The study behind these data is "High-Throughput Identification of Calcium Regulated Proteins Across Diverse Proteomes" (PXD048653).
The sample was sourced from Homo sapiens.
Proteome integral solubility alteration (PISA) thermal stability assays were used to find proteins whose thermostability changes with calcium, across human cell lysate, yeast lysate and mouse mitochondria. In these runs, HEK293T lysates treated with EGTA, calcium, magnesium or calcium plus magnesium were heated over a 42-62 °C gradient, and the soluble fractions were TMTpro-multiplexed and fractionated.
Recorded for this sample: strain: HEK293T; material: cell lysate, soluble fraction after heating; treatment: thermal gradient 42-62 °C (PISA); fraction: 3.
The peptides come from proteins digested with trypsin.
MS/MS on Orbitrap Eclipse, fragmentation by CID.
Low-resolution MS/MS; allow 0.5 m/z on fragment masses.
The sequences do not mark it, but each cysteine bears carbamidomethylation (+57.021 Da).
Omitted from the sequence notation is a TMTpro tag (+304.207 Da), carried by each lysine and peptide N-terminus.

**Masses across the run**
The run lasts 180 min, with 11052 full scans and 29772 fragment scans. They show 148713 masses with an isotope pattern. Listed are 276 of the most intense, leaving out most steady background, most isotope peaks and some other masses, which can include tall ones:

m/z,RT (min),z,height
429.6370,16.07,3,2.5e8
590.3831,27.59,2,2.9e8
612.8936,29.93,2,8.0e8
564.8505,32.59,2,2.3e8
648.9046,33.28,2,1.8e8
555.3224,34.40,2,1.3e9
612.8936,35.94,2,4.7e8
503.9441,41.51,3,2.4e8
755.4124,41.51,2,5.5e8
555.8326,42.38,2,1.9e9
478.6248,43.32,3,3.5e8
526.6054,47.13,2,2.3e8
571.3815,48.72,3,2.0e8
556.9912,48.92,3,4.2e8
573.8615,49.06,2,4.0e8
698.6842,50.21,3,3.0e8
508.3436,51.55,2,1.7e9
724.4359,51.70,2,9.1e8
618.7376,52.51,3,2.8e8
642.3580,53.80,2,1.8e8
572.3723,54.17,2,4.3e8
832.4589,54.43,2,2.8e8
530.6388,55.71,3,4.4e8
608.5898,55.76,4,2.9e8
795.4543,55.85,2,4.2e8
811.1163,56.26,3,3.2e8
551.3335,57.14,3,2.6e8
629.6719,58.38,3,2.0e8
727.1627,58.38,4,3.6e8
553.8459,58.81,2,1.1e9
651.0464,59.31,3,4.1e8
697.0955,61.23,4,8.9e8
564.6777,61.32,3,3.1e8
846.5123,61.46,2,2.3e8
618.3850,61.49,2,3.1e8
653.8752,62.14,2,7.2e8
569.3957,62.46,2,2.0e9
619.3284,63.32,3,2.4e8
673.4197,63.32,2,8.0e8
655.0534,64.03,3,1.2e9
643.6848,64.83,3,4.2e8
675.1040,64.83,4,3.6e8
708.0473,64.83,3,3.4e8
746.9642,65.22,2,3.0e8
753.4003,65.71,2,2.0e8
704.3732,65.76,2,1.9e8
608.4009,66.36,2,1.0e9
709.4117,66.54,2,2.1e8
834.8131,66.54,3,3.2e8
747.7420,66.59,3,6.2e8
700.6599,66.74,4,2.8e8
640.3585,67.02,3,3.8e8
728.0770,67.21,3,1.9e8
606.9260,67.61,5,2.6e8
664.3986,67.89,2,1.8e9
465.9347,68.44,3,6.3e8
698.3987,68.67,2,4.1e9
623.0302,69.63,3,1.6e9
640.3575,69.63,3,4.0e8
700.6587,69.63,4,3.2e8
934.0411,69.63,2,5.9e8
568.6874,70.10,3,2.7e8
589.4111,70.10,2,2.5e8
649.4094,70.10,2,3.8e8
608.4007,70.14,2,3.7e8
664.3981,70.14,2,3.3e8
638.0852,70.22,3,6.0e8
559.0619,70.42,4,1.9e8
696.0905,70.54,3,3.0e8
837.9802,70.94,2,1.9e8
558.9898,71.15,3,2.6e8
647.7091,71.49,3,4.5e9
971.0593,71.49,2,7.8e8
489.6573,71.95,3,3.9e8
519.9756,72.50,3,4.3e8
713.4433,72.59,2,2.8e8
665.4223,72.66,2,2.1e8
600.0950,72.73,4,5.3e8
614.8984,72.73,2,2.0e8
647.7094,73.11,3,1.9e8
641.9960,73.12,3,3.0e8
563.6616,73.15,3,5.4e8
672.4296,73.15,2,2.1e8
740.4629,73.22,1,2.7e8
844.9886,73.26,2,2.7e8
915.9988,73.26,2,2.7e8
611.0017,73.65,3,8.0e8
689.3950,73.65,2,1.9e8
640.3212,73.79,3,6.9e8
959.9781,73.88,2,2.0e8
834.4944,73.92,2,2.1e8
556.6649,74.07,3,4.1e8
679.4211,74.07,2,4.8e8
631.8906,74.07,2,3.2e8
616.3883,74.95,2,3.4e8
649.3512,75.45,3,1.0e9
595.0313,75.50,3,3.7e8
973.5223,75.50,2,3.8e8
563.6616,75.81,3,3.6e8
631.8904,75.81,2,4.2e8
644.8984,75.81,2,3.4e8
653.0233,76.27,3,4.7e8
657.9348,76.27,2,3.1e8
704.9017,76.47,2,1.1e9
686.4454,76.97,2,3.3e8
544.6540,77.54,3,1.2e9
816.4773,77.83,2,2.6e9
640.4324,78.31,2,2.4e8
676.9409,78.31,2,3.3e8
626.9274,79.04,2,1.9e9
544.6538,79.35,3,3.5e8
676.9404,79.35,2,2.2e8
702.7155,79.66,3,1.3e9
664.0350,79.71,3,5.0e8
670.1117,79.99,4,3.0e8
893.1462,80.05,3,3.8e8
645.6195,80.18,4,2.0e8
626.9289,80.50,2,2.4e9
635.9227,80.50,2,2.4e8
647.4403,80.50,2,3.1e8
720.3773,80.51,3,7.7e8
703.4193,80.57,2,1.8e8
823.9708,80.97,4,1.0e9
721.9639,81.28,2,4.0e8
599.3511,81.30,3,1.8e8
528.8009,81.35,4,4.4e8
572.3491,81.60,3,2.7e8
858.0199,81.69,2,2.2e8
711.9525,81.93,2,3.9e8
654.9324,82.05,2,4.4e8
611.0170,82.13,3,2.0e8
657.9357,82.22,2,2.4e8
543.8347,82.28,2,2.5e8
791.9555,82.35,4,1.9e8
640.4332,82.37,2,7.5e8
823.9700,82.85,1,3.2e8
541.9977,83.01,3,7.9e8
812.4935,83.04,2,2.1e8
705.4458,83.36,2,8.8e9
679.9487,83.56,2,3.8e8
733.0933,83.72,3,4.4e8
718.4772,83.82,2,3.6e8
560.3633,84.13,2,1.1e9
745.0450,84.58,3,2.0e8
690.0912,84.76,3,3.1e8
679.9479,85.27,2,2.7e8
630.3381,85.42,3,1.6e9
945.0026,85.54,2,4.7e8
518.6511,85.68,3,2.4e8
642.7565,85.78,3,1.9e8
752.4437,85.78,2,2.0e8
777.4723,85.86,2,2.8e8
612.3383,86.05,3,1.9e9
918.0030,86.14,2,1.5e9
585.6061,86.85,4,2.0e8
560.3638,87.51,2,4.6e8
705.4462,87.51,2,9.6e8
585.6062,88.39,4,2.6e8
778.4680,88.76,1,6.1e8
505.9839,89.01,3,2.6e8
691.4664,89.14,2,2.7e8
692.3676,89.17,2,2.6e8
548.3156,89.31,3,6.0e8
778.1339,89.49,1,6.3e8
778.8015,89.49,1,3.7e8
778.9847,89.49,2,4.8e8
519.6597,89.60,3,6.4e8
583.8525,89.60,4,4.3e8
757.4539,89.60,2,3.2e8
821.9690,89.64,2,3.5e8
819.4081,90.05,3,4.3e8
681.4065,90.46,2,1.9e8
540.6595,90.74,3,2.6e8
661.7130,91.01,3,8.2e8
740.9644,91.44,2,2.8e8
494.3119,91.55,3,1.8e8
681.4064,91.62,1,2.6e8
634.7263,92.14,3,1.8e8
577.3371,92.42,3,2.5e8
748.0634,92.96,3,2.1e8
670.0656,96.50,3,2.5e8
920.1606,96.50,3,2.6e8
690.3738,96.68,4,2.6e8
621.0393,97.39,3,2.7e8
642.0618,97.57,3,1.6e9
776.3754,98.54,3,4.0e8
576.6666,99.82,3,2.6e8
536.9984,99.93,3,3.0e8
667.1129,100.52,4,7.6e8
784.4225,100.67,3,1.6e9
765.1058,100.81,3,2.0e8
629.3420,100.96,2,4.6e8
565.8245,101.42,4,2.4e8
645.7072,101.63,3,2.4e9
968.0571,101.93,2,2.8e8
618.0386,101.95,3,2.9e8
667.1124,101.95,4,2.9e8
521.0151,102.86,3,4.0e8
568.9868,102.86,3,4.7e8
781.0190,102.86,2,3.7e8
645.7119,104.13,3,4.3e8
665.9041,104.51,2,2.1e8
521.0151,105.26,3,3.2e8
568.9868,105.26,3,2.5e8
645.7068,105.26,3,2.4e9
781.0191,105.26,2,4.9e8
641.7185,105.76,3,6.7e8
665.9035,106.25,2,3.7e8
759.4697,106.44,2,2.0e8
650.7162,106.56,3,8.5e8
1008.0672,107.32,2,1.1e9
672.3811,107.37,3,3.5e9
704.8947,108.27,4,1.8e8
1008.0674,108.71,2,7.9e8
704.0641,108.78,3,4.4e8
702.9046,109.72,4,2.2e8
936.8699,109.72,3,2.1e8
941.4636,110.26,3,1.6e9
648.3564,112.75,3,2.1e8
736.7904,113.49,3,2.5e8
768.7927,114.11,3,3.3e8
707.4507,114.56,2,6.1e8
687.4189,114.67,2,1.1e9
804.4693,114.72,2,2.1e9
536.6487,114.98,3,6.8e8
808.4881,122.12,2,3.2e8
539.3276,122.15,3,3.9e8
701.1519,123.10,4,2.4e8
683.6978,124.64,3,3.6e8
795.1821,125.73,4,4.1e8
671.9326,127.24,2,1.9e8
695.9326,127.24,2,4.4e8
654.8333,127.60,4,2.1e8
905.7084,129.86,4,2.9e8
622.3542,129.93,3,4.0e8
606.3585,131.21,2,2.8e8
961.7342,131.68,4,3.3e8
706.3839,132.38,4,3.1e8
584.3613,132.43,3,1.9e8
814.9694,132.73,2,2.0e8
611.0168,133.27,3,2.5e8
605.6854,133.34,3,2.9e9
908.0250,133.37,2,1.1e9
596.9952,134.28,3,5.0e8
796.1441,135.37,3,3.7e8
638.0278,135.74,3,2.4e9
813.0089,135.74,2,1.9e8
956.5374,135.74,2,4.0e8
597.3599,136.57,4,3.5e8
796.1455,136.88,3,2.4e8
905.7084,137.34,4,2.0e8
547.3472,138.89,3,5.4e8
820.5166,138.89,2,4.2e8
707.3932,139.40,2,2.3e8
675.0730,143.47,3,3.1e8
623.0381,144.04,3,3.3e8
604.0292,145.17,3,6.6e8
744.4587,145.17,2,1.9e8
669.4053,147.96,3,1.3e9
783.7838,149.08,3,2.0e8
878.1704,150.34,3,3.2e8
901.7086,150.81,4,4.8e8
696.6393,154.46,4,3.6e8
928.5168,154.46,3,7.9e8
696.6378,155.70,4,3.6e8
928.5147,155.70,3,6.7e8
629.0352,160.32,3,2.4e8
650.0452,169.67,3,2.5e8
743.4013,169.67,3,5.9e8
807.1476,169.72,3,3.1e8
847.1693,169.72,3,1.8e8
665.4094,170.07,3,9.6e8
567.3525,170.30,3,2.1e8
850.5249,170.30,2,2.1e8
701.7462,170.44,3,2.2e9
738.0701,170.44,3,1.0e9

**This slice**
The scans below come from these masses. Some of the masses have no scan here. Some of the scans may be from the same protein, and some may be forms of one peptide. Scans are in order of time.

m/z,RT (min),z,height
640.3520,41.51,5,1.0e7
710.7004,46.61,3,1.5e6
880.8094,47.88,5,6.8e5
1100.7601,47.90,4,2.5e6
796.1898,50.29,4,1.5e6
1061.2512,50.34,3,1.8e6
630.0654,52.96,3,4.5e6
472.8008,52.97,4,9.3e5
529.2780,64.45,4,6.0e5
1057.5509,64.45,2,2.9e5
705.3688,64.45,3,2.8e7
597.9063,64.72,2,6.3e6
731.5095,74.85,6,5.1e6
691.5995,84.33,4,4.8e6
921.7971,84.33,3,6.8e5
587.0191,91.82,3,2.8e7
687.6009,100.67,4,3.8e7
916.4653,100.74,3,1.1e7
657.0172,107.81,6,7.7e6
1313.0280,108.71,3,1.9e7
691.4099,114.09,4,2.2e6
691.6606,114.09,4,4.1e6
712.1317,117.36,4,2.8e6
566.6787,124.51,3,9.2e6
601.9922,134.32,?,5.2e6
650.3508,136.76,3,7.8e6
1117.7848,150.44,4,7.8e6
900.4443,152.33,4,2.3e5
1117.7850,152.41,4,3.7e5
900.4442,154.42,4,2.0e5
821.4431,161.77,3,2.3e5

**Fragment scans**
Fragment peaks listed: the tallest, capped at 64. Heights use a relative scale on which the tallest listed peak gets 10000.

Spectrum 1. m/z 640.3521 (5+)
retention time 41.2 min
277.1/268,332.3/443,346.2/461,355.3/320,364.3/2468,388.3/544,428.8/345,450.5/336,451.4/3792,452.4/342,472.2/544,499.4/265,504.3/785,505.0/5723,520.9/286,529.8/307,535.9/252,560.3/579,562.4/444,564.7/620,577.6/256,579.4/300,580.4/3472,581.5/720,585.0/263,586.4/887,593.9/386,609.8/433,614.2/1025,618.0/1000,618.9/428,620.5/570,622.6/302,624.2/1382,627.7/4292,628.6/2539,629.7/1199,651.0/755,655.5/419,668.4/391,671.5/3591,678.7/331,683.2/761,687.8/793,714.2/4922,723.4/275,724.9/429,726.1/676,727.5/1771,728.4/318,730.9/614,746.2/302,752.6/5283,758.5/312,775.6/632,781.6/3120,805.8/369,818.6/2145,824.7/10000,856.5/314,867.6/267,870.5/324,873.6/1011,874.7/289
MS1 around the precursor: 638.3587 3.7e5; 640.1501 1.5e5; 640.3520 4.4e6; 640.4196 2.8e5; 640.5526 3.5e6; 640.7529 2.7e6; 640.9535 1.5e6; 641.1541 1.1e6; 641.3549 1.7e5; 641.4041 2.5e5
Interpreted peaks: 451.4 -> y1+ +K, 580.4 -> y2+ +E, 727.5 -> y3+ +M[+15.9949], 856.5 -> y4+ +E, 505.0 -> b4++, 618.0 -> b6++ +PE, 671.5 -> b10+++, 714.2 -> b11+++ +Q, 752.6 -> b12+++ +D, 781.6 -> b13+++ +S, 824.7 -> b14+++ +E, 873.6 -> b15+++ +M[+15.9949], 364.3 -> a1+ or y3++, 452.4 -> y1+ isotope, 581.5 -> y2+ isotope, 728.4 -> y3+ isotope
Call: SLAKPETDKEQDSEM[+15.9949]EK, 99%
Source protein: Nuclear autoantigenic sperm protein (NASP, P49321)

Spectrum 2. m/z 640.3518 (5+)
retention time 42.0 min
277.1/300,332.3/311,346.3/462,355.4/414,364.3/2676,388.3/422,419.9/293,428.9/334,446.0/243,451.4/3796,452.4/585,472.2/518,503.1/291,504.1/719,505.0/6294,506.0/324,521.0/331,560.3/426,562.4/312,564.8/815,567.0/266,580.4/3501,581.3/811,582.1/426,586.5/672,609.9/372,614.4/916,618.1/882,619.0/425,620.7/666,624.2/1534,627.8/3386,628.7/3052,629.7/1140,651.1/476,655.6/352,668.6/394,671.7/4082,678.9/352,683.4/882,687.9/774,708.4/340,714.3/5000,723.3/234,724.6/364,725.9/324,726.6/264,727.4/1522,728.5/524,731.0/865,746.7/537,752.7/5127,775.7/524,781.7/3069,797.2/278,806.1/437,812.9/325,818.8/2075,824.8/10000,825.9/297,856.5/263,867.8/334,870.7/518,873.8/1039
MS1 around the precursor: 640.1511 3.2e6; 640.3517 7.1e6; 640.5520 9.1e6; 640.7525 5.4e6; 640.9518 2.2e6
Same precursor as scan 1. The peaks in common include scan 1's b12+++, b13+++, b14+++, b15+++, y1+, y2+, y3+ and y4+.
Interpreted peaks: 451.4 -> y1+ +K, 580.4 -> y2+ +E, 727.4 -> y3+ +M[+15.9949], 856.5 -> y4+ +E, 731.0 -> y13+++, 505.0 -> b4++, 618.1 -> b6++ +PE, 671.7 -> b10+++, 714.3 -> b11+++ +Q, 752.7 -> b12+++ +D, 781.7 -> b13+++ +S, 824.8 -> b14+++ +E, 873.8 -> b15+++ +M[+15.9949], 364.3 -> a1+ or y3++, 452.4 -> y1+ isotope, 581.3 -> y2+ isotope, 728.5 -> y3+ isotope
Call: SLAKPETDKEQDSEM[+15.9949]EK, 99%
Source protein: Nuclear autoantigenic sperm protein (NASP, P49321)

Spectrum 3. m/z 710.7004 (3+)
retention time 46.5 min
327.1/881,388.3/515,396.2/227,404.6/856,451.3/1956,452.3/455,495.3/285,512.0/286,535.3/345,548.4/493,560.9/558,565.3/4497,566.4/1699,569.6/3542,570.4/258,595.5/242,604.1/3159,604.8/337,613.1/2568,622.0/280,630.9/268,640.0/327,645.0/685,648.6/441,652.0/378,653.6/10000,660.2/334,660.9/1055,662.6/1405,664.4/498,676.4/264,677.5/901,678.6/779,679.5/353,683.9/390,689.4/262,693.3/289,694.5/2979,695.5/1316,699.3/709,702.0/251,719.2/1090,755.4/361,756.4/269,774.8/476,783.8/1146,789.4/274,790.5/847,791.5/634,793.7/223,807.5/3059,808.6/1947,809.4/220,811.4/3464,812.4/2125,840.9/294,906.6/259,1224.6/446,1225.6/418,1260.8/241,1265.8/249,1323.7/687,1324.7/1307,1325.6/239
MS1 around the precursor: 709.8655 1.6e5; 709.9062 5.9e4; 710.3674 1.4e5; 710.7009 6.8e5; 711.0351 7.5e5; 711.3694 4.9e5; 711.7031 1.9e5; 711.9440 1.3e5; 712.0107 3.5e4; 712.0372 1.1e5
Interpreted peaks: 451.3 -> y1+ +K, 565.3 -> y2+ +N, 694.5 -> y3+ +E, 807.5 -> y4+ +L, 404.6 -> y4++, 906.6 -> y5+ +V, 535.3 -> b2+ +TE, 664.4 -> b3+ +E, 811.4 -> b4+ +M[+15.9949], 569.6 -> b7++ +PND, 1224.6 -> b8+ +S, 613.1 -> b8++, 1323.7 -> b9+ +V, 662.6 -> b9++, 719.2 -> b10++ +L, 783.8 -> b11++ +E, 548.4 -> y2-NH3+, 676.4 -> y3-H2O+, 677.5 -> y3-NH3+, 790.5 -> y4-NH3+, 604.1 -> b8-H2O++, 653.6 -> b9-H2O++, 452.3 -> y1+ isotope, 566.4 -> y2+ isotope, 695.5 -> y3+ isotope, 808.6 -> y4+ isotope, 812.4 -> b4+ isotope, 1225.6 -> b8+ isotope
Call: TEEM[+15.9949]PNDSVLENK, 99%
Source protein: Nuclear autoantigenic sperm protein (NASP, P49321)

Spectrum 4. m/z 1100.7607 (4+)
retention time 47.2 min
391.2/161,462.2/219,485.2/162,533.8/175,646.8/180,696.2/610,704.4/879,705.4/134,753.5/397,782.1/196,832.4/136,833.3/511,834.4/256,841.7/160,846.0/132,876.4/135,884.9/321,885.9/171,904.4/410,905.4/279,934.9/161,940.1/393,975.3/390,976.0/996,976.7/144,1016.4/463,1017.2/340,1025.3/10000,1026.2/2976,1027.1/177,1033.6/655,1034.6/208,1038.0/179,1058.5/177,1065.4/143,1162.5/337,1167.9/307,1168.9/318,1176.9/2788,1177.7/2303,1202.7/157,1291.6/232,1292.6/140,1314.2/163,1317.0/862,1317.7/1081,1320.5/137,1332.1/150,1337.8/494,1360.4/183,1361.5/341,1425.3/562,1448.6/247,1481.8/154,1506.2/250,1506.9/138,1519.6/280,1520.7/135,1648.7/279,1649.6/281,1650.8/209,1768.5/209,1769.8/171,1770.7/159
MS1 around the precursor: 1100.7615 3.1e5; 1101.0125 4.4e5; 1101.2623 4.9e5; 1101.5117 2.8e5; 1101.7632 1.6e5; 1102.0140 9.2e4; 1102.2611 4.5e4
Interpreted peaks: 462.2 -> y4+, 704.4 -> y6+ +NQ, 833.3 -> y7+ +E, 904.4 -> y8+ +A, 1033.6 -> y9+ +E, 1162.5 -> y10+ +E, 1291.6 -> y11+ +E, 1768.5 -> y15+, 884.9 -> y15++, 1176.9 -> y21++, 696.2 -> b7++, 753.5 -> b8++ +N[+0.9840], 940.1 -> b13++, 976.0 -> b14++ +A, 1025.3 -> b15++ +V, 1317.0 -> b21++, 705.4 -> y6+ isotope, 834.4 -> y7+ isotope, 905.4 -> y8+ isotope, 1034.6 -> y9+ isotope, 1292.6 -> y11+ isotope
Call: AKQEPEVN[+0.9840]GGSGDAVPSGNEVSENM[+15.9949]EEEAENQAESR, 70%; or AKQ[+0.9840]EPEVNGGSGDAVPSGNEVSENM[+15.9949]EEEAENQAESR, 25%
The site of the modification is ambiguous.
Source protein: Nuclear autoantigenic sperm protein (NASP, P49321)

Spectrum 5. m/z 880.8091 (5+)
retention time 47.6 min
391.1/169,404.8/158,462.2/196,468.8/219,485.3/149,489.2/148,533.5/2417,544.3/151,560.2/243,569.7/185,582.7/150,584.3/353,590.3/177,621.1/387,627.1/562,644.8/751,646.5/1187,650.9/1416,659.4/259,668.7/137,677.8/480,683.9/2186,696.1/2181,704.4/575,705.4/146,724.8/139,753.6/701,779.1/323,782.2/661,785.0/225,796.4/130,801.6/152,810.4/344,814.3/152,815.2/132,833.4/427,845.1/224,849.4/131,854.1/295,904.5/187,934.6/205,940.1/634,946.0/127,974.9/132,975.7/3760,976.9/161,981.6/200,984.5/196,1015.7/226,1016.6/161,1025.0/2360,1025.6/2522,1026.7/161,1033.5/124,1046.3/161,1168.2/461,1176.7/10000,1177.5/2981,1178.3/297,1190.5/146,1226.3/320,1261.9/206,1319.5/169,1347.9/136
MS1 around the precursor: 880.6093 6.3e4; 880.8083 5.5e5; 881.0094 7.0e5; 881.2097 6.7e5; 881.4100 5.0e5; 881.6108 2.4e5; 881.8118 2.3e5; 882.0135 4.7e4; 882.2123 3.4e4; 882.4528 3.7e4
Interpreted peaks: 704.4 -> y6+, 833.4 -> y7+ +E, 934.6 -> y16++, 1176.7 -> y21++, 1226.3 -> y22++ +V, 1261.9 -> y23++ +A, 468.8 -> b3++ +AKQ, 533.5 -> b4++ +E, 696.1 -> b7++ +PEV, 753.6 -> b8++ +N[+0.9840], 782.2 -> b9++ +G, 810.4 -> b10++ +G, 854.1 -> b11++ +S, 940.1 -> b13++ +GD, 975.7 -> b14++ +A, 1025.0 -> b15++ +V, 646.5 -> b6++ or y11++, 705.4 -> y6+ isotope
Call: AKQEPEVN[+0.9840]GGSGDAVPSGNEVSENM[+15.9949]EEEAENQAESR, 98%
Source protein: Nuclear autoantigenic sperm protein (NASP, P49321)

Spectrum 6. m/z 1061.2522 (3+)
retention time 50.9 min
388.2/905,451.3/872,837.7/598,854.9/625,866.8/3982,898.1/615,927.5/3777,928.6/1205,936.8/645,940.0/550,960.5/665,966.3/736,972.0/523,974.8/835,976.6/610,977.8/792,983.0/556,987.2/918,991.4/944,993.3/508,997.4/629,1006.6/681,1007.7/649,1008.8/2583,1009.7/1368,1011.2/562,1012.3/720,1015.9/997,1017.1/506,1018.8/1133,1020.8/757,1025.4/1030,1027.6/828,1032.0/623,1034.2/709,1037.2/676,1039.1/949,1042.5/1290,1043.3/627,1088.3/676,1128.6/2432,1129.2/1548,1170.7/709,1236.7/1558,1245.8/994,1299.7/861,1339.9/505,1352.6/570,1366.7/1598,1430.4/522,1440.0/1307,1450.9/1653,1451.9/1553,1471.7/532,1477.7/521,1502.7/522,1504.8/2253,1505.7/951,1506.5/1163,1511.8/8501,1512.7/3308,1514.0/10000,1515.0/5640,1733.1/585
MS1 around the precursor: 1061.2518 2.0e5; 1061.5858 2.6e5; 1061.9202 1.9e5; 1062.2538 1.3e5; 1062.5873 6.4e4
Interpreted peaks: 451.3 -> y1+ +K, 927.5 -> y5+, 1042.5 -> y6+ +D, 1170.7 -> y7+ +Q, 1299.7 -> y8+ +E, 866.8 -> y9++ +K, 974.8 -> y11++ +TD, 1039.1 -> y12++ +E, 1008.8 -> b4+, 1450.9 -> b8+, 1006.6 -> b10++ +KE, 1128.6 -> b12++ +QD, 1366.7 -> b16++, 1025.4 -> y6-NH3+, 928.6 -> y5+ isotope, 1009.7 -> b4+ isotope, 1043.3 -> y6+ isotope, 1451.9 -> b8+ isotope
Call: SLAKPETDKEQDSEMEK, 99%
Source protein: Nuclear autoantigenic sperm protein (NASP, P49321)

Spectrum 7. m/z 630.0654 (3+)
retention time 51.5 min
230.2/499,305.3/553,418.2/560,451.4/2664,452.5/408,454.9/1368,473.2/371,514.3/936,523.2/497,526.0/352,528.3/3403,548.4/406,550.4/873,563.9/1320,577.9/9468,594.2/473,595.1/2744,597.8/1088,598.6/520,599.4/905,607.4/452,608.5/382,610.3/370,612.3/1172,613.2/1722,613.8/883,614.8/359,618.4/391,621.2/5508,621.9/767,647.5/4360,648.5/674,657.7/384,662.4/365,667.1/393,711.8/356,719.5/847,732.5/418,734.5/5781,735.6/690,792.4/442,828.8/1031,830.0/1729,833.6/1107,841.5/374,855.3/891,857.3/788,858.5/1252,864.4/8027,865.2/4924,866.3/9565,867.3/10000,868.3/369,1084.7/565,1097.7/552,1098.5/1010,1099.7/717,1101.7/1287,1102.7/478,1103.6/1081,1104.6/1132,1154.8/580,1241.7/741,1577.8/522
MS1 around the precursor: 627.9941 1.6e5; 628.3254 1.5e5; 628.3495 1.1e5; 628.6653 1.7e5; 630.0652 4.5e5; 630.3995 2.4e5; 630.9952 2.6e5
Interpreted peaks: 451.4 -> y1+ +K, 550.4 -> y2+ +V, 647.5 -> y3+ +P, 734.5 -> y4+ +S, 833.6 -> y5+ +V, 454.9 -> b3++ +KGN, 528.3 -> b4++ +F, 1154.8 -> b5+ +V, 577.9 -> b5++, 1241.7 -> b6+ +S, 621.2 -> b6++, 719.5 -> b8++ +PV, 612.3 -> b6-H2O++, 452.5 -> y1+ isotope, 648.5 -> y3+ isotope, 735.6 -> y4+ isotope
Call: KGNFVSPVK, 99%
Source protein: Pro-cathepsin H (CTSH, P09668)

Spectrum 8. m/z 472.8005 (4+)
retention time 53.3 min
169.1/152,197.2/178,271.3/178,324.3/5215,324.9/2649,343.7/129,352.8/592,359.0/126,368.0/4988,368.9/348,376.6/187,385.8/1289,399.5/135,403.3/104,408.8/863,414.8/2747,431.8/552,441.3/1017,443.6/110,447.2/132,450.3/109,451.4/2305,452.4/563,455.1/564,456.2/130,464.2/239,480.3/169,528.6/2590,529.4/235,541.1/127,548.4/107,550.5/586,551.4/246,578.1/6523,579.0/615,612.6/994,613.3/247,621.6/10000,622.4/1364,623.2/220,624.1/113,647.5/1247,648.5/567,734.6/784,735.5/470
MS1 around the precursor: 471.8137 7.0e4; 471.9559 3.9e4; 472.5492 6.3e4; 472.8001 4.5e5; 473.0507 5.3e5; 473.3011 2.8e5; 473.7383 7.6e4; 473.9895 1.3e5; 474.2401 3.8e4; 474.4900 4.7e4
Same neutral mass as scan 7, at another charge, but 2 min later. Recurring here: scan 7's b3++, b4++, b5++, b6++, y1+, y2+, y3+ and y4+.
Interpreted peaks: 451.4 -> y1+ +K, 550.5 -> y2+ +V, 647.5 -> y3+ +P, 324.3 -> y3++, 734.6 -> y4+ +S, 368.0 -> y4++, 455.1 -> b3++ +KGN, 528.6 -> b4++ +F, 578.1 -> b5++ +V, 621.6 -> b6++ +S, 612.6 -> b6-H2O++, 452.4 -> y1+ isotope, 551.4 -> y2+ isotope, 648.5 -> y3+ isotope, 735.5 -> y4+ isotope
Call: KGNFVSPVK, 99%
Source protein: Pro-cathepsin H (CTSH, P09668)

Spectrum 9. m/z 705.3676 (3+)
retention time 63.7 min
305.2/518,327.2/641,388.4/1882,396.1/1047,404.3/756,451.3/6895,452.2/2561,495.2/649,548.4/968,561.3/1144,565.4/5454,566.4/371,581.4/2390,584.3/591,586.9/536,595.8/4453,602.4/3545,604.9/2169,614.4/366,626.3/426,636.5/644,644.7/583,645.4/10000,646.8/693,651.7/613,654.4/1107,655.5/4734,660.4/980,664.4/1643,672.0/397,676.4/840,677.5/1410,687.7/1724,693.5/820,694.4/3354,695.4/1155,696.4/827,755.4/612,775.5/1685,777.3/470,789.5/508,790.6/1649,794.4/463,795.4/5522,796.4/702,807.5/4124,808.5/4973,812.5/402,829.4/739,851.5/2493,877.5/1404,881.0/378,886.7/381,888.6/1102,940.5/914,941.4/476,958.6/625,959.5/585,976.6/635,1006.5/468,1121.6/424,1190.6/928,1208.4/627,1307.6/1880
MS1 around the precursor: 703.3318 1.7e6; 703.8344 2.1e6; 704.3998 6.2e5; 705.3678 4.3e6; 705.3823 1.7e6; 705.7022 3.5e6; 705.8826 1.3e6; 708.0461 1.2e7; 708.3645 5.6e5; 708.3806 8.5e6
Relative to scan 3, the neutral mass is about 16.00 Da lighter. Recurring here: that scan's b3+, y1+, y2+, y3+, y4+ and y4++. Moved by the same mass, divided by the ion's charge: scan 3's b4+ to 795.4, b7++ to 561.3, b8+ to 1208.4, b8++ to 604.9, b9+ to 1307.6.
Interpreted peaks: 451.3 -> y1+ +K, 565.4 -> y2+ +N, 694.4 -> y3+ +E, 807.5 -> y4+ +L, 404.3 -> y4++, 660.4 -> y9++, 790.6 -> y11++ +EM, 664.4 -> b3+ +TEE, 795.4 -> b4+ +M, 1006.5 -> b6+ +PN, 1121.6 -> b7+ +D, 561.3 -> b7++, 1208.4 -> b8+ +S, 604.9 -> b8++, 1307.6 -> b9+ +V, 654.4 -> b9++, 775.5 -> b11++ +LE, 548.4 -> y2-NH3+, 676.4 -> y3-H2O+, 677.5 -> y3-NH3+, 789.5 -> y4-H2O+, 888.6 -> y5-H2O+, 976.6 -> y6-NH3+, 1190.6 -> b8-H2O+, 595.8 -> b8-H2O++, 645.4 -> b9-H2O++, 452.2 -> y1+ isotope, 566.4 -> y2+ isotope, 695.4 -> y3+ isotope, 796.4 -> b4+ isotope
Call: TEEMPNDSVLENK, 99%
Source protein: Nuclear autoantigenic sperm protein (NASP, P49321)

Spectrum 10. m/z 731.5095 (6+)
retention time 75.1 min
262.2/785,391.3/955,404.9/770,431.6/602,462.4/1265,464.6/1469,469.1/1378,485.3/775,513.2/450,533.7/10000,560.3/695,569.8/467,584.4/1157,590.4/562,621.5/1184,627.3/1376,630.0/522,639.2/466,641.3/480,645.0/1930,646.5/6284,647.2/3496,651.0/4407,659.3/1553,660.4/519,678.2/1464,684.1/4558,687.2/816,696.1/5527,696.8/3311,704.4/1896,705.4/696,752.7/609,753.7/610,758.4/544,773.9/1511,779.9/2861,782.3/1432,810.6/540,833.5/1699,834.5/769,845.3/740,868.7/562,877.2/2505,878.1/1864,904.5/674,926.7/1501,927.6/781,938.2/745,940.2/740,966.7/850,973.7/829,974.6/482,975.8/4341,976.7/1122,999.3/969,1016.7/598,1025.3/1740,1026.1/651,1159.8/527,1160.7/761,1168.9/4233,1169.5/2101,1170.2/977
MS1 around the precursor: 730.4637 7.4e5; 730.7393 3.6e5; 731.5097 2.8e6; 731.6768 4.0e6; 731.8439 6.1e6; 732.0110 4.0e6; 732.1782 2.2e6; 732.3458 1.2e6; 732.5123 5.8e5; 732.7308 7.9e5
Against scan 5, the neutral mass is about 16.00 Da lighter. Shared peaks include scan 5's b4++, b7++, b9++, b10++, b13++, b14++, b15++ and y6+. Moved by the same mass, divided by the ion's charge: that scan's y16++ to 926.7, y21++ to 1168.9.
Interpreted peaks: 262.2 -> y2+ +SR, 391.3 -> y3+ +E, 462.4 -> y4+ +A, 590.4 -> y5+ +Q, 704.4 -> y6+ +N, 904.5 -> y8+ +AE, 926.7 -> y16++, 1168.9 -> y21++, 404.9 -> b2++ +AK, 469.1 -> b3++ +Q, 533.7 -> b4++ +E, 696.1 -> b7++ +PEV, 782.3 -> b9++ +N[+0.9840]G, 810.6 -> b10++ +G, 940.2 -> b13++ +SGD, 975.8 -> b14++ +A, 1025.3 -> b15++ +V, 646.5 -> b6++ or y11++, 833.5 -> y7+ or y14++, 705.4 -> y6+ isotope
Call: AKQEPEVN[+0.9840]GGSGDAVPSGNEVSENMEEEAENQAESR, 60%; or AKQ[+0.9840]EPEVNGGSGDAVPSGNEVSENMEEEAENQAESR, 10%
The site of the modification is ambiguous.
Source protein: Nuclear autoantigenic sperm protein (NASP, P49321), if the peptide is right

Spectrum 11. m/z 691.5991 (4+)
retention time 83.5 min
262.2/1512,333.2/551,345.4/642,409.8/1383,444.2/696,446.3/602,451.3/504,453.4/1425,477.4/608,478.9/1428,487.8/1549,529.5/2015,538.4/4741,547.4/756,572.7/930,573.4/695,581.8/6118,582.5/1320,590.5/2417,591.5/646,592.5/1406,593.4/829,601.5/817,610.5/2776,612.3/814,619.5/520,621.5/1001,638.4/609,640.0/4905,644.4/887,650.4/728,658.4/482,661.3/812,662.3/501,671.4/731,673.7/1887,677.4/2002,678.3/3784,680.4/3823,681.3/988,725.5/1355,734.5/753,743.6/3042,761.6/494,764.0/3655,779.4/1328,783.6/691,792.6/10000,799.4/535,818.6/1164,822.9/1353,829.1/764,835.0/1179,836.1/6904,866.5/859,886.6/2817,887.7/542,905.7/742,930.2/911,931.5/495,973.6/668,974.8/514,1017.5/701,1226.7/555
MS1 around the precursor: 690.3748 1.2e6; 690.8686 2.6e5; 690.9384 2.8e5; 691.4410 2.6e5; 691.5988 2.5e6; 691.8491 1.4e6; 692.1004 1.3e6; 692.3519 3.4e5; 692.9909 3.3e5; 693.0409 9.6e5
Interpreted peaks: 262.2 -> y2+ +SR, 333.2 -> y3+ +A, 446.3 -> y4+ +I, 680.4 -> y6+ +SM[+15.9949], 779.4 -> y7+ +V, 866.5 -> y8+ +S, 640.0 -> y14++, 764.0 -> y16++ +FT, 792.6 -> y17++ +G, 836.1 -> y18++ +S, 886.6 -> y19++ +T, 930.2 -> y20++ +S, 973.6 -> y21++ +S, 590.5 -> b3+ +ATL, 818.6 -> b5+ +VE, 409.8 -> b5++, 905.7 -> b6+ +S, 453.4 -> b6++, 743.6 -> b12++, 582.5 -> y13-H2O++, 671.4 -> b4-H2O+, 681.3 -> y6+ isotope
Call: ATLVESSTSGFTPGGGGSSVSM[+15.9949]IASR, 99%
Source protein: Nuclear autoantigenic sperm protein (NASP, P49321)

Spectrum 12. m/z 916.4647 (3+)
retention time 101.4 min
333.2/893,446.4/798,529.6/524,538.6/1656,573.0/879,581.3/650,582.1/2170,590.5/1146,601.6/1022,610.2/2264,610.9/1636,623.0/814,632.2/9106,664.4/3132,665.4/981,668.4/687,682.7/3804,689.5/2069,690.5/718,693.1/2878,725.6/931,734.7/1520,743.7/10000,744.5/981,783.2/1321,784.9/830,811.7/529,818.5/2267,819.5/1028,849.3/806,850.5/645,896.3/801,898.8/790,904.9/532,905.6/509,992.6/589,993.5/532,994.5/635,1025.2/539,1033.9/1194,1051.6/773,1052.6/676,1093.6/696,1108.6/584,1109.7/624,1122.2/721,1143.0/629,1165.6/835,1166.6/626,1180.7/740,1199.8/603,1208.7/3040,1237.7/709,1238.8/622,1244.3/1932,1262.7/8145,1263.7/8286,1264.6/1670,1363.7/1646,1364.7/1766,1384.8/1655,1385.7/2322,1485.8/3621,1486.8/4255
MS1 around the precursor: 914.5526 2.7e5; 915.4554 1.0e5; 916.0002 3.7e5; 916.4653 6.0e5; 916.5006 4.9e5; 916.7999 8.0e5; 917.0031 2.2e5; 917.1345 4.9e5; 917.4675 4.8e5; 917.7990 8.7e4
Against scan 11, this peptide measures about 16.00 Da lighter. The peaks in common include that scan's b3+, b5+, b6+, b12++, y3+ and y4+. Moved by the same mass, divided by the ion's charge: that scan's y6+ to 664.4, y14++ to 632.2.
Interpreted peaks: 333.2 -> y3+ +ASR, 446.4 -> y4+ +I, 664.4 -> y6+ +SM, 994.5 -> y10+, 1051.6 -> y11+ +G, 1108.6 -> y12+ +G, 1165.6 -> y13+ +G, 1262.7 -> y14+ +P, 632.2 -> y14++, 1363.7 -> y15+ +T, 682.7 -> y15++, 590.5 -> b3+ +ATL, 689.5 -> b4+ +V, 818.5 -> b5+ +E, 905.6 -> b6+ +S, 992.6 -> b7+ +S, 1093.6 -> b8+ +T, 1180.7 -> b9+ +S, 1237.7 -> b10+ +G, 1384.8 -> b11+ +F, 693.1 -> b11++, 1485.8 -> b12+ +T, 743.7 -> b12++, 849.3 -> b15++ +PGG, 623.0 -> y14-H2O++, 783.2 -> b13-H2O++, 811.7 -> b14-H2O++, 665.4 -> y6+ isotope, 690.5 -> b4+ isotope, 819.5 -> b5+ isotope, 1166.6 -> y13+ isotope, 1238.8 -> b10+ isotope, 1364.7 -> y15+ isotope
Call: ATLVESSTSGFTPGGGGSSVSMIASR, 99%
Source protein: Nuclear autoantigenic sperm protein (NASP, P49321)

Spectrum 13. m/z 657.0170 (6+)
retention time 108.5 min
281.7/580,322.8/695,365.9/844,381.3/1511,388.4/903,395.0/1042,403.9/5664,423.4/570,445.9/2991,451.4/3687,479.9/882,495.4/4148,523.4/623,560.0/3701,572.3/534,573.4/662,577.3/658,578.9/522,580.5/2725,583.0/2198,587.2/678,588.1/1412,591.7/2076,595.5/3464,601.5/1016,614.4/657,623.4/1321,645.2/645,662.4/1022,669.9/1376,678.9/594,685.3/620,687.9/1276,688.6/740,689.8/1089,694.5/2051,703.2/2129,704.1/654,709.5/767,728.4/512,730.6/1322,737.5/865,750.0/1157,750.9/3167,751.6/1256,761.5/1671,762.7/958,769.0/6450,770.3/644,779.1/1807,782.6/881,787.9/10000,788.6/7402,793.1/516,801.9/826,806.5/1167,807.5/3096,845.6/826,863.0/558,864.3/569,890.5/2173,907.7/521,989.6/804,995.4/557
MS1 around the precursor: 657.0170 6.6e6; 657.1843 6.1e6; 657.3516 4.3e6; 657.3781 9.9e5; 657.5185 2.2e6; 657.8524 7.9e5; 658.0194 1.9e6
Interpreted peaks: 451.4 -> y1+ +K, 580.5 -> y2+ +E, 709.5 -> y3+ +E, 806.5 -> y4+ +P, 403.9 -> y4++, 583.0 -> y8++, 787.9 -> y12++, 769.0 -> y16+++, 807.5 -> y17+++ +D, 662.4 -> b4+, 761.5 -> b5+ +V, 890.5 -> b6+ +E, 989.6 -> b7+ +V, 495.4 -> b7++, 560.0 -> b8++ +E, 595.5 -> b9++ +A, 573.4 -> b3-H2O+, 907.7 -> b15-H2O++
Call: QGTAVEVEAESLDPTVKPVDVGGDEPEEK, 99%
Source protein: Nuclear autoantigenic sperm protein (NASP, P49321)

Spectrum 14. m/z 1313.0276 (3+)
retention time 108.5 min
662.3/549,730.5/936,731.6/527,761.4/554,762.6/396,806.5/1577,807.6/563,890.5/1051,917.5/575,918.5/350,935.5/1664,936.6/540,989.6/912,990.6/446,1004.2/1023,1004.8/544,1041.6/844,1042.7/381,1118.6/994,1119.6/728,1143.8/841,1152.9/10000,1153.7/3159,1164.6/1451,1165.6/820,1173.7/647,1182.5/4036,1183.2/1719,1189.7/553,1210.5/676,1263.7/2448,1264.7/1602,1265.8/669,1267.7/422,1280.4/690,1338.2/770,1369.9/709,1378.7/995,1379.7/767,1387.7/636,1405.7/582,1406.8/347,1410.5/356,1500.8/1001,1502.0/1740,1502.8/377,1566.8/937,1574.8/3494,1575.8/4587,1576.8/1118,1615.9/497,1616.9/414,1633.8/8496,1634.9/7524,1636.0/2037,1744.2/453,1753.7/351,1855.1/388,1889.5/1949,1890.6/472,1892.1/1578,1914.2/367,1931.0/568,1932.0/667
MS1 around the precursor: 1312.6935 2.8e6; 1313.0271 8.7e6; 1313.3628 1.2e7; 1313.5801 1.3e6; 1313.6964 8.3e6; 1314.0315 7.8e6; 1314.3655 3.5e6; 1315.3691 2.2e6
The same neutral mass as scan 13, in a different charge state and at about the same time. Recurring here: that scan's b4+, b5+, b6+, b7+ and y4+.
Interpreted peaks: 806.5 -> y4+, 935.5 -> y5+ +E, 1164.6 -> y8+ +GGD, 1263.7 -> y9+ +V, 1378.7 -> y10+ +D, 1574.8 -> y12+ +PV, 1004.2 -> y13++ +K, 1152.9 -> y16++ +PTV, 1410.5 -> y21++, 662.3 -> b4+, 761.4 -> b5+ +V, 890.5 -> b6+ +E, 989.6 -> b7+ +V, 1118.6 -> b8+ +E, 1189.7 -> b9+ +A, 1405.7 -> b11+ +ES, 1633.8 -> b13+ +LD, 1931.0 -> b16+ +PTV, 1182.5 -> b17++ +K, 1280.4 -> b19++ +PV, 1502.0 -> b24++, 1566.8 -> b25++ +E, 917.5 -> y5-H2O+, 1143.8 -> y16-H2O++, 1387.7 -> b11-H2O+, 1500.8 -> b12-H2O+, 1615.9 -> b13-H2O+, 807.6 -> y4+ isotope, 918.5 -> y5-H2O+ isotope, 936.6 -> y5+ isotope, 990.6 -> b7+ isotope, 1119.6 -> b8+ isotope, 1165.6 -> y8+ isotope, 1264.7 -> y9+ isotope, 1379.7 -> y10+ isotope, 1634.9 -> b13+ isotope, 1932.0 -> b16+ isotope
Call: QGTAVEVEAESLDPTVKPVDVGGDEPEEK, 99%
Source protein: Nuclear autoantigenic sperm protein (NASP, P49321)

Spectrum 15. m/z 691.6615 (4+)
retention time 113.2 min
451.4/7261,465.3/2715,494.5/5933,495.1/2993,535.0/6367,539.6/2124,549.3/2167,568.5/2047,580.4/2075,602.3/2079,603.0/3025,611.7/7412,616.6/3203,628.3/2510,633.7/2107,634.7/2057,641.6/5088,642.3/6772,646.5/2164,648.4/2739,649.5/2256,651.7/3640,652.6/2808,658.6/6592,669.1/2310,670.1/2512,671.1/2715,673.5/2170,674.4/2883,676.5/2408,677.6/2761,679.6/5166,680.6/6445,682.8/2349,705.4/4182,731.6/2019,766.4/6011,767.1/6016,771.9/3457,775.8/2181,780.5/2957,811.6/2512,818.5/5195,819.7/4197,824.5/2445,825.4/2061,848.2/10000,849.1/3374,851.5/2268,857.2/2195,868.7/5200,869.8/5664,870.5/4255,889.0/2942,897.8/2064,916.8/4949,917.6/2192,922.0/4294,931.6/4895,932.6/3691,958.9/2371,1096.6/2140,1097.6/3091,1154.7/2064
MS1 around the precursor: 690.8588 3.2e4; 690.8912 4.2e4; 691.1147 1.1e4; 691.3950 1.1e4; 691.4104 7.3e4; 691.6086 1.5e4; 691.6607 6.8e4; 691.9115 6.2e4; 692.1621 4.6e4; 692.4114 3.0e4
Interpreted peaks: 819.7 -> y4+, 766.4 -> y11++, 848.2 -> y12++ +Y, 916.8 -> y13++ +H, 611.7 -> y13+++, 705.4 -> b4+, 818.5 -> b5+ +L, 931.6 -> b6+ +L, 535.0 -> b7++ +H, 616.6 -> b8++ +Y, 680.6 -> b9++ +Q, 780.5 -> b11++ +TV, 824.5 -> b12++ +S, 932.6 -> b6+ isotope
Call: GFPVLLHYQTVSEPAVIKR as its M+1 isotope, 98%
Source protein: HBS1-like protein (HBS1L, Q9Y450)

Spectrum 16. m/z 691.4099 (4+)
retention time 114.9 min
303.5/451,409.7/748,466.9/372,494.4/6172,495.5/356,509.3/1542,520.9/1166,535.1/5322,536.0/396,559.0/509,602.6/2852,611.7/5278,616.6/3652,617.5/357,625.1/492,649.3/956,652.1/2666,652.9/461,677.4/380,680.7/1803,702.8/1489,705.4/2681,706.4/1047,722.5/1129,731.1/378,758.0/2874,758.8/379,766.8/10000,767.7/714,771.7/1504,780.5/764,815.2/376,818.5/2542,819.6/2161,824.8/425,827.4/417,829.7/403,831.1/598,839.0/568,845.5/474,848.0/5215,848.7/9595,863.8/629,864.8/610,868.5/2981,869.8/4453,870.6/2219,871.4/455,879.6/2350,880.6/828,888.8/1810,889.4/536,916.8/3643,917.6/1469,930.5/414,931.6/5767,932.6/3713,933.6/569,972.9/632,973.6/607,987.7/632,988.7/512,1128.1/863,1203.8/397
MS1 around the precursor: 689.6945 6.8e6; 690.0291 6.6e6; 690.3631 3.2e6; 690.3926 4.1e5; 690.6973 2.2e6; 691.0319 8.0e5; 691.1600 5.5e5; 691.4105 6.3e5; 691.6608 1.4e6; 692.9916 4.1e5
Interpreted peaks: 819.6 -> y4+, 987.7 -> y6+ +PA, 494.4 -> y6++, 559.0 -> y7++ +E, 1203.8 -> y8+ +S, 602.6 -> y8++, 652.1 -> y9++ +V, 702.8 -> y10++ +T, 766.8 -> y11++ +Q, 848.0 -> y12++ +Y, 916.8 -> y13++ +H, 611.7 -> y13+++, 649.3 -> y14+++ +L, 1128.1 -> y17++ +PVL, 509.3 -> b2+ +GF, 705.4 -> b4+ +PV, 818.5 -> b5+ +L, 931.6 -> b6+ +L, 535.1 -> b7++ +H, 616.6 -> b8++ +Y, 680.7 -> b9++ +Q, 731.1 -> b10++ +T, 780.5 -> b11++ +V, 888.8 -> b13++ +SE, 839.0 -> y12-H2O++, 771.7 -> b11-H2O++, 879.6 -> b13-H2O++, 677.4 -> a4+, 706.4 -> b4+ isotope, 932.6 -> b6+ isotope
Call: GFPVLLHYQTVSEPAVIKR, 99%
Source protein: HBS1-like protein (HBS1L, Q9Y450)

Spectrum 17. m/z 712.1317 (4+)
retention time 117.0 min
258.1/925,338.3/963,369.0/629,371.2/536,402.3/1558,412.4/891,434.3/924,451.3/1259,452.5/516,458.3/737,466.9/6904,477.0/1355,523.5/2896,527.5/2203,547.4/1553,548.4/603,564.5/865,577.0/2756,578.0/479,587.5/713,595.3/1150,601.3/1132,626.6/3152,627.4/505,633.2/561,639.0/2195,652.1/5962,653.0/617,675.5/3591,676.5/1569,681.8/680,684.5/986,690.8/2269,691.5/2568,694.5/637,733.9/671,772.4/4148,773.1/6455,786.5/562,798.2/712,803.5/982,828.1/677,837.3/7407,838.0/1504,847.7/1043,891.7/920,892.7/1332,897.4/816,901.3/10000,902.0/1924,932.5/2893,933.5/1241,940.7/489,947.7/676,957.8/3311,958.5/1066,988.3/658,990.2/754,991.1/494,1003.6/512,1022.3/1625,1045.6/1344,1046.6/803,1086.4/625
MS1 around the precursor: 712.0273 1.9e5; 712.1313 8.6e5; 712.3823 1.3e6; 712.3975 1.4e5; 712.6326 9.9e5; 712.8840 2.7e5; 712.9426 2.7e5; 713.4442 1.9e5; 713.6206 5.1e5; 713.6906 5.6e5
Interpreted peaks: 369.0 -> y3++ +EKR, 412.4 -> y4++ +S, 477.0 -> y5++ +E, 527.5 -> y6++ +T, 577.0 -> y7++ +V, 626.6 -> y8++ +V, 690.8 -> y9++ +E, 772.4 -> y10++ +Y, 837.3 -> y11++ +E, 901.3 -> y12++ +Q, 601.3 -> y12+++, 957.8 -> y13++ +L, 639.0 -> y13+++, 1022.3 -> y14++ +E, 1086.4 -> y15++ +Q, 434.3 -> b1+ +E, 547.4 -> b2+ +L, 675.5 -> b3+ +Q, 803.5 -> b4+ +Q, 932.5 -> b5+ +E, 466.9 -> b5++, 1045.6 -> b6+ +L, 523.5 -> b6++, 652.1 -> b8++ +QE, 798.2 -> b10++ +YE, 847.7 -> b11++ +V, 897.4 -> b12++ +V, 947.7 -> b13++ +T, 828.1 -> y11-H2O++, 786.5 -> b4-NH3+, 548.4 -> b2+ isotope, 676.5 -> b3+ isotope, 933.5 -> b5+ isotope, 1046.6 -> b6+ isotope
Call: ELQQELQEYEVVTESEKR, 99%
Source protein: Synapse-associated protein 1 (SYAP1, Q96A49)

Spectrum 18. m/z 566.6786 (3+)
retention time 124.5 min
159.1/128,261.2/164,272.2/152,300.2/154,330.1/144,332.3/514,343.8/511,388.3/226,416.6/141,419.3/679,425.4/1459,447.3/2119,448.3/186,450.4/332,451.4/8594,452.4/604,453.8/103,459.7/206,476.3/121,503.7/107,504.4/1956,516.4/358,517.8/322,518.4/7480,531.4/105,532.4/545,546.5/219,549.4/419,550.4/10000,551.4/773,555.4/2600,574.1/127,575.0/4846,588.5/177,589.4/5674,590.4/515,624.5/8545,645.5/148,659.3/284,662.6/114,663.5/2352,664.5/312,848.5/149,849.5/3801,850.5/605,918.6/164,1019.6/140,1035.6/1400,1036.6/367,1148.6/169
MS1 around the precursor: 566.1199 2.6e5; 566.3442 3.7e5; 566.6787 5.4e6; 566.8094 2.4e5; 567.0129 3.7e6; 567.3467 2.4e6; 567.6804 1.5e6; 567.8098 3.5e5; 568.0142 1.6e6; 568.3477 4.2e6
Interpreted peaks: 451.4 -> y1+ +K, 550.4 -> y2+ +V, 663.5 -> y3+ +I, 332.3 -> y3++, 555.4 -> y6++ +PYW, 419.3 -> b1+ +N, 476.3 -> b2+ +G, 589.4 -> b3+ +I, 343.8 -> b4++ +P, 1035.6 -> b6+ +YW, 518.4 -> b6++, 1148.6 -> b7+ +I, 575.0 -> b7++, 624.5 -> b8++ +V, 532.4 -> y2-H2O+, 546.5 -> y6-H2O++, 425.4 -> y4++ or b5++, 849.5 -> b5+ or y4+, 159.1 -> immonium W, 452.4 -> y1+ isotope, 551.4 -> y2+ isotope, 590.4 -> b3+ isotope, 664.5 -> y3+ isotope, 1036.6 -> b6+ isotope
Call: NGIPYWIVK, 99%
Source protein: Pro-cathepsin H (CTSH, P09668)

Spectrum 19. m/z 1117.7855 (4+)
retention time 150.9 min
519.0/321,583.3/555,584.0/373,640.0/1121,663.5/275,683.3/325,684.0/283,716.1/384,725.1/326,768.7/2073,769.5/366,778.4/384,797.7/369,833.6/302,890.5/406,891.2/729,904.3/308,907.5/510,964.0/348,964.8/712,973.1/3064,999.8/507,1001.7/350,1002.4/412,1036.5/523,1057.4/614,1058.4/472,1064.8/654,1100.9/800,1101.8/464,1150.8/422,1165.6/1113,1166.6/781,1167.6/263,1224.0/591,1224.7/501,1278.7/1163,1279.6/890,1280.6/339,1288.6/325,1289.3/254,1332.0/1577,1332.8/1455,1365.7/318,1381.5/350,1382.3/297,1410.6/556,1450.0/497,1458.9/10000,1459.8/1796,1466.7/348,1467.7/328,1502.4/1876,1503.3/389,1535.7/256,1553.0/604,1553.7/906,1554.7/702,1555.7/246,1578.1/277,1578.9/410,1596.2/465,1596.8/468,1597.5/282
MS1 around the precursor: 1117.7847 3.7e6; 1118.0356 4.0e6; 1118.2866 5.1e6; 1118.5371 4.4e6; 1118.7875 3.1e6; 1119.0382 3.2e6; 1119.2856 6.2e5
Interpreted peaks: 964.0 -> y13++, 1100.9 -> y16++ +SDA, 1332.0 -> y20++, 663.5 -> b3+ +TQE, 778.4 -> b4+ +D, 907.5 -> b5+ +E, 1036.5 -> b6+ +E, 1165.6 -> b7+ +E, 1278.7 -> b8+ +I, 640.0 -> b8++, 1365.7 -> b9+ +S, 1466.7 -> b10+ +T, 1553.7 -> b11+ +S, 1535.7 -> b11-H2O+, 1166.6 -> b7+ isotope, 1279.6 -> b8+ isotope, 1467.7 -> b10+ isotope, 1554.7 -> b11+ isotope
Call: TQEDEEEISTSPGVSEFVSDAFDACNLNQEDLRK, 99%
Source protein: Synapse-associated protein 1 (SYAP1, Q96A49)

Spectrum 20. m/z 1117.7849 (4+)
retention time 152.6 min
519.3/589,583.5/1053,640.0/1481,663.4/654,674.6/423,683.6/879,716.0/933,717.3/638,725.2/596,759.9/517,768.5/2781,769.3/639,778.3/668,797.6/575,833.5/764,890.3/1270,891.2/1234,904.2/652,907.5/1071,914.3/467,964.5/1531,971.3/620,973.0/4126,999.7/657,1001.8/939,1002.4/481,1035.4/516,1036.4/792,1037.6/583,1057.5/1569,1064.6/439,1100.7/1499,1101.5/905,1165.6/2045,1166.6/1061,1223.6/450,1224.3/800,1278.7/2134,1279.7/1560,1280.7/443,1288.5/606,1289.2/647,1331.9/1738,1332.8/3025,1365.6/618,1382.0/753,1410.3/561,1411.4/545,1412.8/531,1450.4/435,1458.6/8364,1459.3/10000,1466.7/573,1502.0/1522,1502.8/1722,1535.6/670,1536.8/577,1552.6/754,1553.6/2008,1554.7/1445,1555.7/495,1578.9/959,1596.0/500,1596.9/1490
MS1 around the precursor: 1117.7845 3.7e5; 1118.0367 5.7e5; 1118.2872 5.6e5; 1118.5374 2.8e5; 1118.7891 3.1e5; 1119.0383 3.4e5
The same precursor as scan 19, but 2 min later. The peaks in common include that scan's b6+, b7+, b8+, b8++, b9+, b10+, y16++ and y20++.
Interpreted peaks: 964.5 -> y5+, 797.6 -> y10++, 999.7 -> y14++, 1100.7 -> y16++ +SD, 1223.6 -> y18++ +FV, 1331.9 -> y20++ +SE, 1458.6 -> y23++ +PGV, 973.0 -> y23+++, 1502.0 -> y24++ +S, 1001.8 -> y24+++, 1596.0 -> y26++ +ST, 663.4 -> b3+ +TQE, 907.5 -> b5+ +DE, 1036.4 -> b6+ +E, 1165.6 -> b7+ +E, 583.5 -> b7++, 1278.7 -> b8+ +I, 640.0 -> b8++, 1365.6 -> b9+ +S, 683.6 -> b9++, 1466.7 -> b10+ +T, 1037.6 -> b6+ isotope, 1166.6 -> b7+ isotope, 1279.7 -> b8+ isotope
Call: TQEDEEEISTSPGVSEFVSDAFDACNLNQEDLRK, 99%
Source protein: Synapse-associated protein 1 (SYAP1, Q96A49)

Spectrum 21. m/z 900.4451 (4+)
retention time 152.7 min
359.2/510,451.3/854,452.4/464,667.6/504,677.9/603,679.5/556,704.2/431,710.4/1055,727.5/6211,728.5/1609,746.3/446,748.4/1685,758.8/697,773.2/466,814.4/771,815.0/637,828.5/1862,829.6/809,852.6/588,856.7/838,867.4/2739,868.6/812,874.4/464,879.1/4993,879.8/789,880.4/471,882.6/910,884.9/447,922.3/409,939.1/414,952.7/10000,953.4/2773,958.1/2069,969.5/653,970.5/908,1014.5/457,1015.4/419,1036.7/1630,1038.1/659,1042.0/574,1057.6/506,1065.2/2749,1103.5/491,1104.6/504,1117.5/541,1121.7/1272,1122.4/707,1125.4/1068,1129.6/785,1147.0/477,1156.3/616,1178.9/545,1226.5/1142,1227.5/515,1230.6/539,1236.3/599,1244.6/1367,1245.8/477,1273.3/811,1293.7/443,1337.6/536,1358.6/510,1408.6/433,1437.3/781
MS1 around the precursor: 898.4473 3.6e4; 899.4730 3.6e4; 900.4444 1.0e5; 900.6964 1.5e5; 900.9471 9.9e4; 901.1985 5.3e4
Interpreted peaks: 359.2 -> y3+ +ALR, 727.5 -> y7+, 828.5 -> y8+ +T, 1014.5 -> y10+ +GE, 1129.6 -> y11+ +D, 1244.6 -> y12+ +D, 679.5 -> y13++ +I, 677.9 -> b9++, 879.1 -> b12++ +CIE, 952.7 -> b13++ +F, 1036.7 -> b15++ +PA, 1065.2 -> b16++ +G, 1121.7 -> b17++ +L, 710.4 -> y7-NH3+, 1226.5 -> y12-H2O+ or b19-H2O++, 728.5 -> y7+ isotope, 829.6 -> y8+ isotope
Call: QFRPPM[+15.9949]GGYCIEFPAGLIDDGETPEAAALR, 90%
Source protein: ADP-sugar pyrophosphatase (NUDT5, Q9UKK9)

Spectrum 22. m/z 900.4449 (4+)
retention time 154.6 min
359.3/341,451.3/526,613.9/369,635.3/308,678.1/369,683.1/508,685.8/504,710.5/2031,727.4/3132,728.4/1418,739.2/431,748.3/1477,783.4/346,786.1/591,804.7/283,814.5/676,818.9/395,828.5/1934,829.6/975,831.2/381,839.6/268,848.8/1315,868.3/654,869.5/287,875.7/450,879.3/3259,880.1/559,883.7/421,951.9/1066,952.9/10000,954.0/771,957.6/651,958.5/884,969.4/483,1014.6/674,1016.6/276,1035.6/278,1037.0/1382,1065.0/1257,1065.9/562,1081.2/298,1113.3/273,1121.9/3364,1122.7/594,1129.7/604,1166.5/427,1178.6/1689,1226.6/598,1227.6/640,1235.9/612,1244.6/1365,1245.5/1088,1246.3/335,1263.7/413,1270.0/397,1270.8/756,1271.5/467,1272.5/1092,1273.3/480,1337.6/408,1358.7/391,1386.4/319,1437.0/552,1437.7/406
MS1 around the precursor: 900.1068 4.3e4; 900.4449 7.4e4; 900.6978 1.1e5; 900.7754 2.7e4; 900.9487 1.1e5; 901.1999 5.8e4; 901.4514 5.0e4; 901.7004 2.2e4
Same precursor as scan 21, but 2 min later. The peaks in common include that scan's b16++, b17++, y3+, y7+, y8+, y10+, y11+ and y12+.
Interpreted peaks: 359.3 -> y3+ +ALR, 727.4 -> y7+, 828.5 -> y8+ +T, 957.6 -> y9+ +E, 1014.6 -> y10+ +G, 1129.7 -> y11+ +D, 1244.6 -> y12+ +D, 848.8 -> y17++, 814.5 -> b11++, 879.3 -> b12++ +E, 952.9 -> b13++ +F, 1037.0 -> b15++ +PA, 1065.0 -> b16++ +G, 1121.9 -> b17++ +L, 1386.4 -> b22++, 1437.0 -> b23++ +T, 1227.6 -> y12-NH3+, 728.4 -> y7+ isotope, 829.6 -> y8+ isotope, 1245.5 -> y12+ isotope
Call: QFRPPM[+15.9949]GGYCIEFPAGLIDDGETPEAAALR, 90%
Source protein: ADP-sugar pyrophosphatase (NUDT5, Q9UKK9)

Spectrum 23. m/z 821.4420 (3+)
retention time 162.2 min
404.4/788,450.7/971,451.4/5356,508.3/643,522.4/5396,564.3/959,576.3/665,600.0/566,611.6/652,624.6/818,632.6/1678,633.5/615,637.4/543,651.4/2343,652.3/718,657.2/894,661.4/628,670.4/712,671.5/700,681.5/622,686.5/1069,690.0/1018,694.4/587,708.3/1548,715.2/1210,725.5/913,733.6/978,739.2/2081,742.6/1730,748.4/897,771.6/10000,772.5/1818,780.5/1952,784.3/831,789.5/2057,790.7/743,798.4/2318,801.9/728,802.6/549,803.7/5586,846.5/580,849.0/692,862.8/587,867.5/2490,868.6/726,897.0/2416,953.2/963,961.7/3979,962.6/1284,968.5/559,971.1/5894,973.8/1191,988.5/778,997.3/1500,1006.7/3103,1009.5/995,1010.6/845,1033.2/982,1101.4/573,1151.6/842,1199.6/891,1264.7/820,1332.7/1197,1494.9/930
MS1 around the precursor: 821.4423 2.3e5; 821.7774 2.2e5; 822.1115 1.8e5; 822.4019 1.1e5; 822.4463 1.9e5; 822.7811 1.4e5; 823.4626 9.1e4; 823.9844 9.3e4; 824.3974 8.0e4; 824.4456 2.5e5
Interpreted peaks: 451.4 -> y1+ +K, 522.4 -> y2+ +A, 651.4 -> y3+ +E, 780.5 -> y4+ +E, 867.5 -> y5+ +S, 968.5 -> y6+ +T, 600.0 -> y8++ +TE, 404.4 -> b1+ +V, 733.6 -> b4+ +DLT, 846.5 -> b5+ +L, 1151.6 -> b7+ +DW[+3.9949], 1264.7 -> b8+ +L, 1494.9 -> b10+ +TE, 748.4 -> b10++, 798.4 -> b11++ +T, 971.1 -> b14++ +SEE, 1006.7 -> b15++ +A, 742.6 -> y10-H2O++, 739.2 -> b10-H2O++, 789.5 -> b11-H2O++, 961.7 -> b6+ or b14-H2O++, 652.3 -> y3+ isotope, 868.6 -> y5+ isotope
Call: VDLTLDW[+3.9949]LTETSEEAK, 90%
Source protein: Nuclear autoantigenic sperm protein (NASP, P49321)

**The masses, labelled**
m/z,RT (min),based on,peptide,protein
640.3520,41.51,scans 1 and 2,SLAKPETDKEQDSEM[+15.9949]EK,NASP
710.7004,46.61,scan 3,TEEM[+15.9949]PNDSVLENK,NASP
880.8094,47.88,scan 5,AKQEPEVN[+0.9840]GGSGDAVPSGNEVSENM[+15.9949]EEEAENQAESR,NASP
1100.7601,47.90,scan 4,AKQEPEVN[+0.9840]GGSGDAVPSGNEVSENM[+15.9949]EEEAENQAESR (site uncertain),NASP
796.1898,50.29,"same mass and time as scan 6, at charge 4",SLAKPETDKEQDSEMEK,NASP
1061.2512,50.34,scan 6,SLAKPETDKEQDSEMEK,NASP
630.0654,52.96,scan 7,KGNFVSPVK,CTSH
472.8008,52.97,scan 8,KGNFVSPVK,CTSH
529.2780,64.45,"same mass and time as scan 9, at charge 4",TEEMPNDSVLENK,NASP
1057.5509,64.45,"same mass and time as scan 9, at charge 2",TEEMPNDSVLENK,NASP
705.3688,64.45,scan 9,TEEMPNDSVLENK,NASP
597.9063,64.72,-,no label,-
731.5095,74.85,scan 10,AKQEPEVN[+0.9840]GGSGDAVPSGNEVSENMEEEAENQAESR (uncertain),"NASP, if the peptide is right"
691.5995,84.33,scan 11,ATLVESSTSGFTPGGGGSSVSM[+15.9949]IASR,NASP
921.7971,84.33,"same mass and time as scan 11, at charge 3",ATLVESSTSGFTPGGGGSSVSM[+15.9949]IASR,NASP
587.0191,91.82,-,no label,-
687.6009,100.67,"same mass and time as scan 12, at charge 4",ATLVESSTSGFTPGGGGSSVSMIASR,NASP
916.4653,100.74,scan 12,ATLVESSTSGFTPGGGGSSVSMIASR,NASP
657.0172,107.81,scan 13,QGTAVEVEAESLDPTVKPVDVGGDEPEEK,NASP
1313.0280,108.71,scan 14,QGTAVEVEAESLDPTVKPVDVGGDEPEEK,NASP
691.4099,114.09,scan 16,GFPVLLHYQTVSEPAVIKR,HBS1L
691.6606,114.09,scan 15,GFPVLLHYQTVSEPAVIKR as its M+1 isotope,HBS1L
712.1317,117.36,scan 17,ELQQELQEYEVVTESEKR,SYAP1
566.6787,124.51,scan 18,NGIPYWIVK,CTSH
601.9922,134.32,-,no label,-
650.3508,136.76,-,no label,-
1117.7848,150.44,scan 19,TQEDEEEISTSPGVSEFVSDAFDACNLNQEDLRK,SYAP1
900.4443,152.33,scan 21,QFRPPM[+15.9949]GGYCIEFPAGLIDDGETPEAAALR,NUDT5
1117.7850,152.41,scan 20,TQEDEEEISTSPGVSEFVSDAFDACNLNQEDLRK,SYAP1
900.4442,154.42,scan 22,QFRPPM[+15.9949]GGYCIEFPAGLIDDGETPEAAALR,NUDT5
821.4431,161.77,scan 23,VDLTLDW[+3.9949]LTETSEEAK,NASP

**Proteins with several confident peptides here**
- Scans 1, 2, 3, 4, 5, 6, 9, 11, 12, 13, 14 and 23: 6 peptides of Nuclear autoantigenic sperm protein (NASP, P49321). These scans cover residues 164-180, 199-214, 289-317, 490-502, 672-697 and 735-770 of its 788 residues. Scan 10 may belong here too.
- Scans 7, 8 and 18: 2 peptides of Pro-cathepsin H (CTSH, P09668). These scans cover residues 125-133 and 292-300 of its 335 residues.
- Scans 17, 19 and 20: 2 peptides of Synapse-associated protein 1 (SYAP1, Q96A49). These scans cover residues 259-292 and 319-336 of its 352 residues.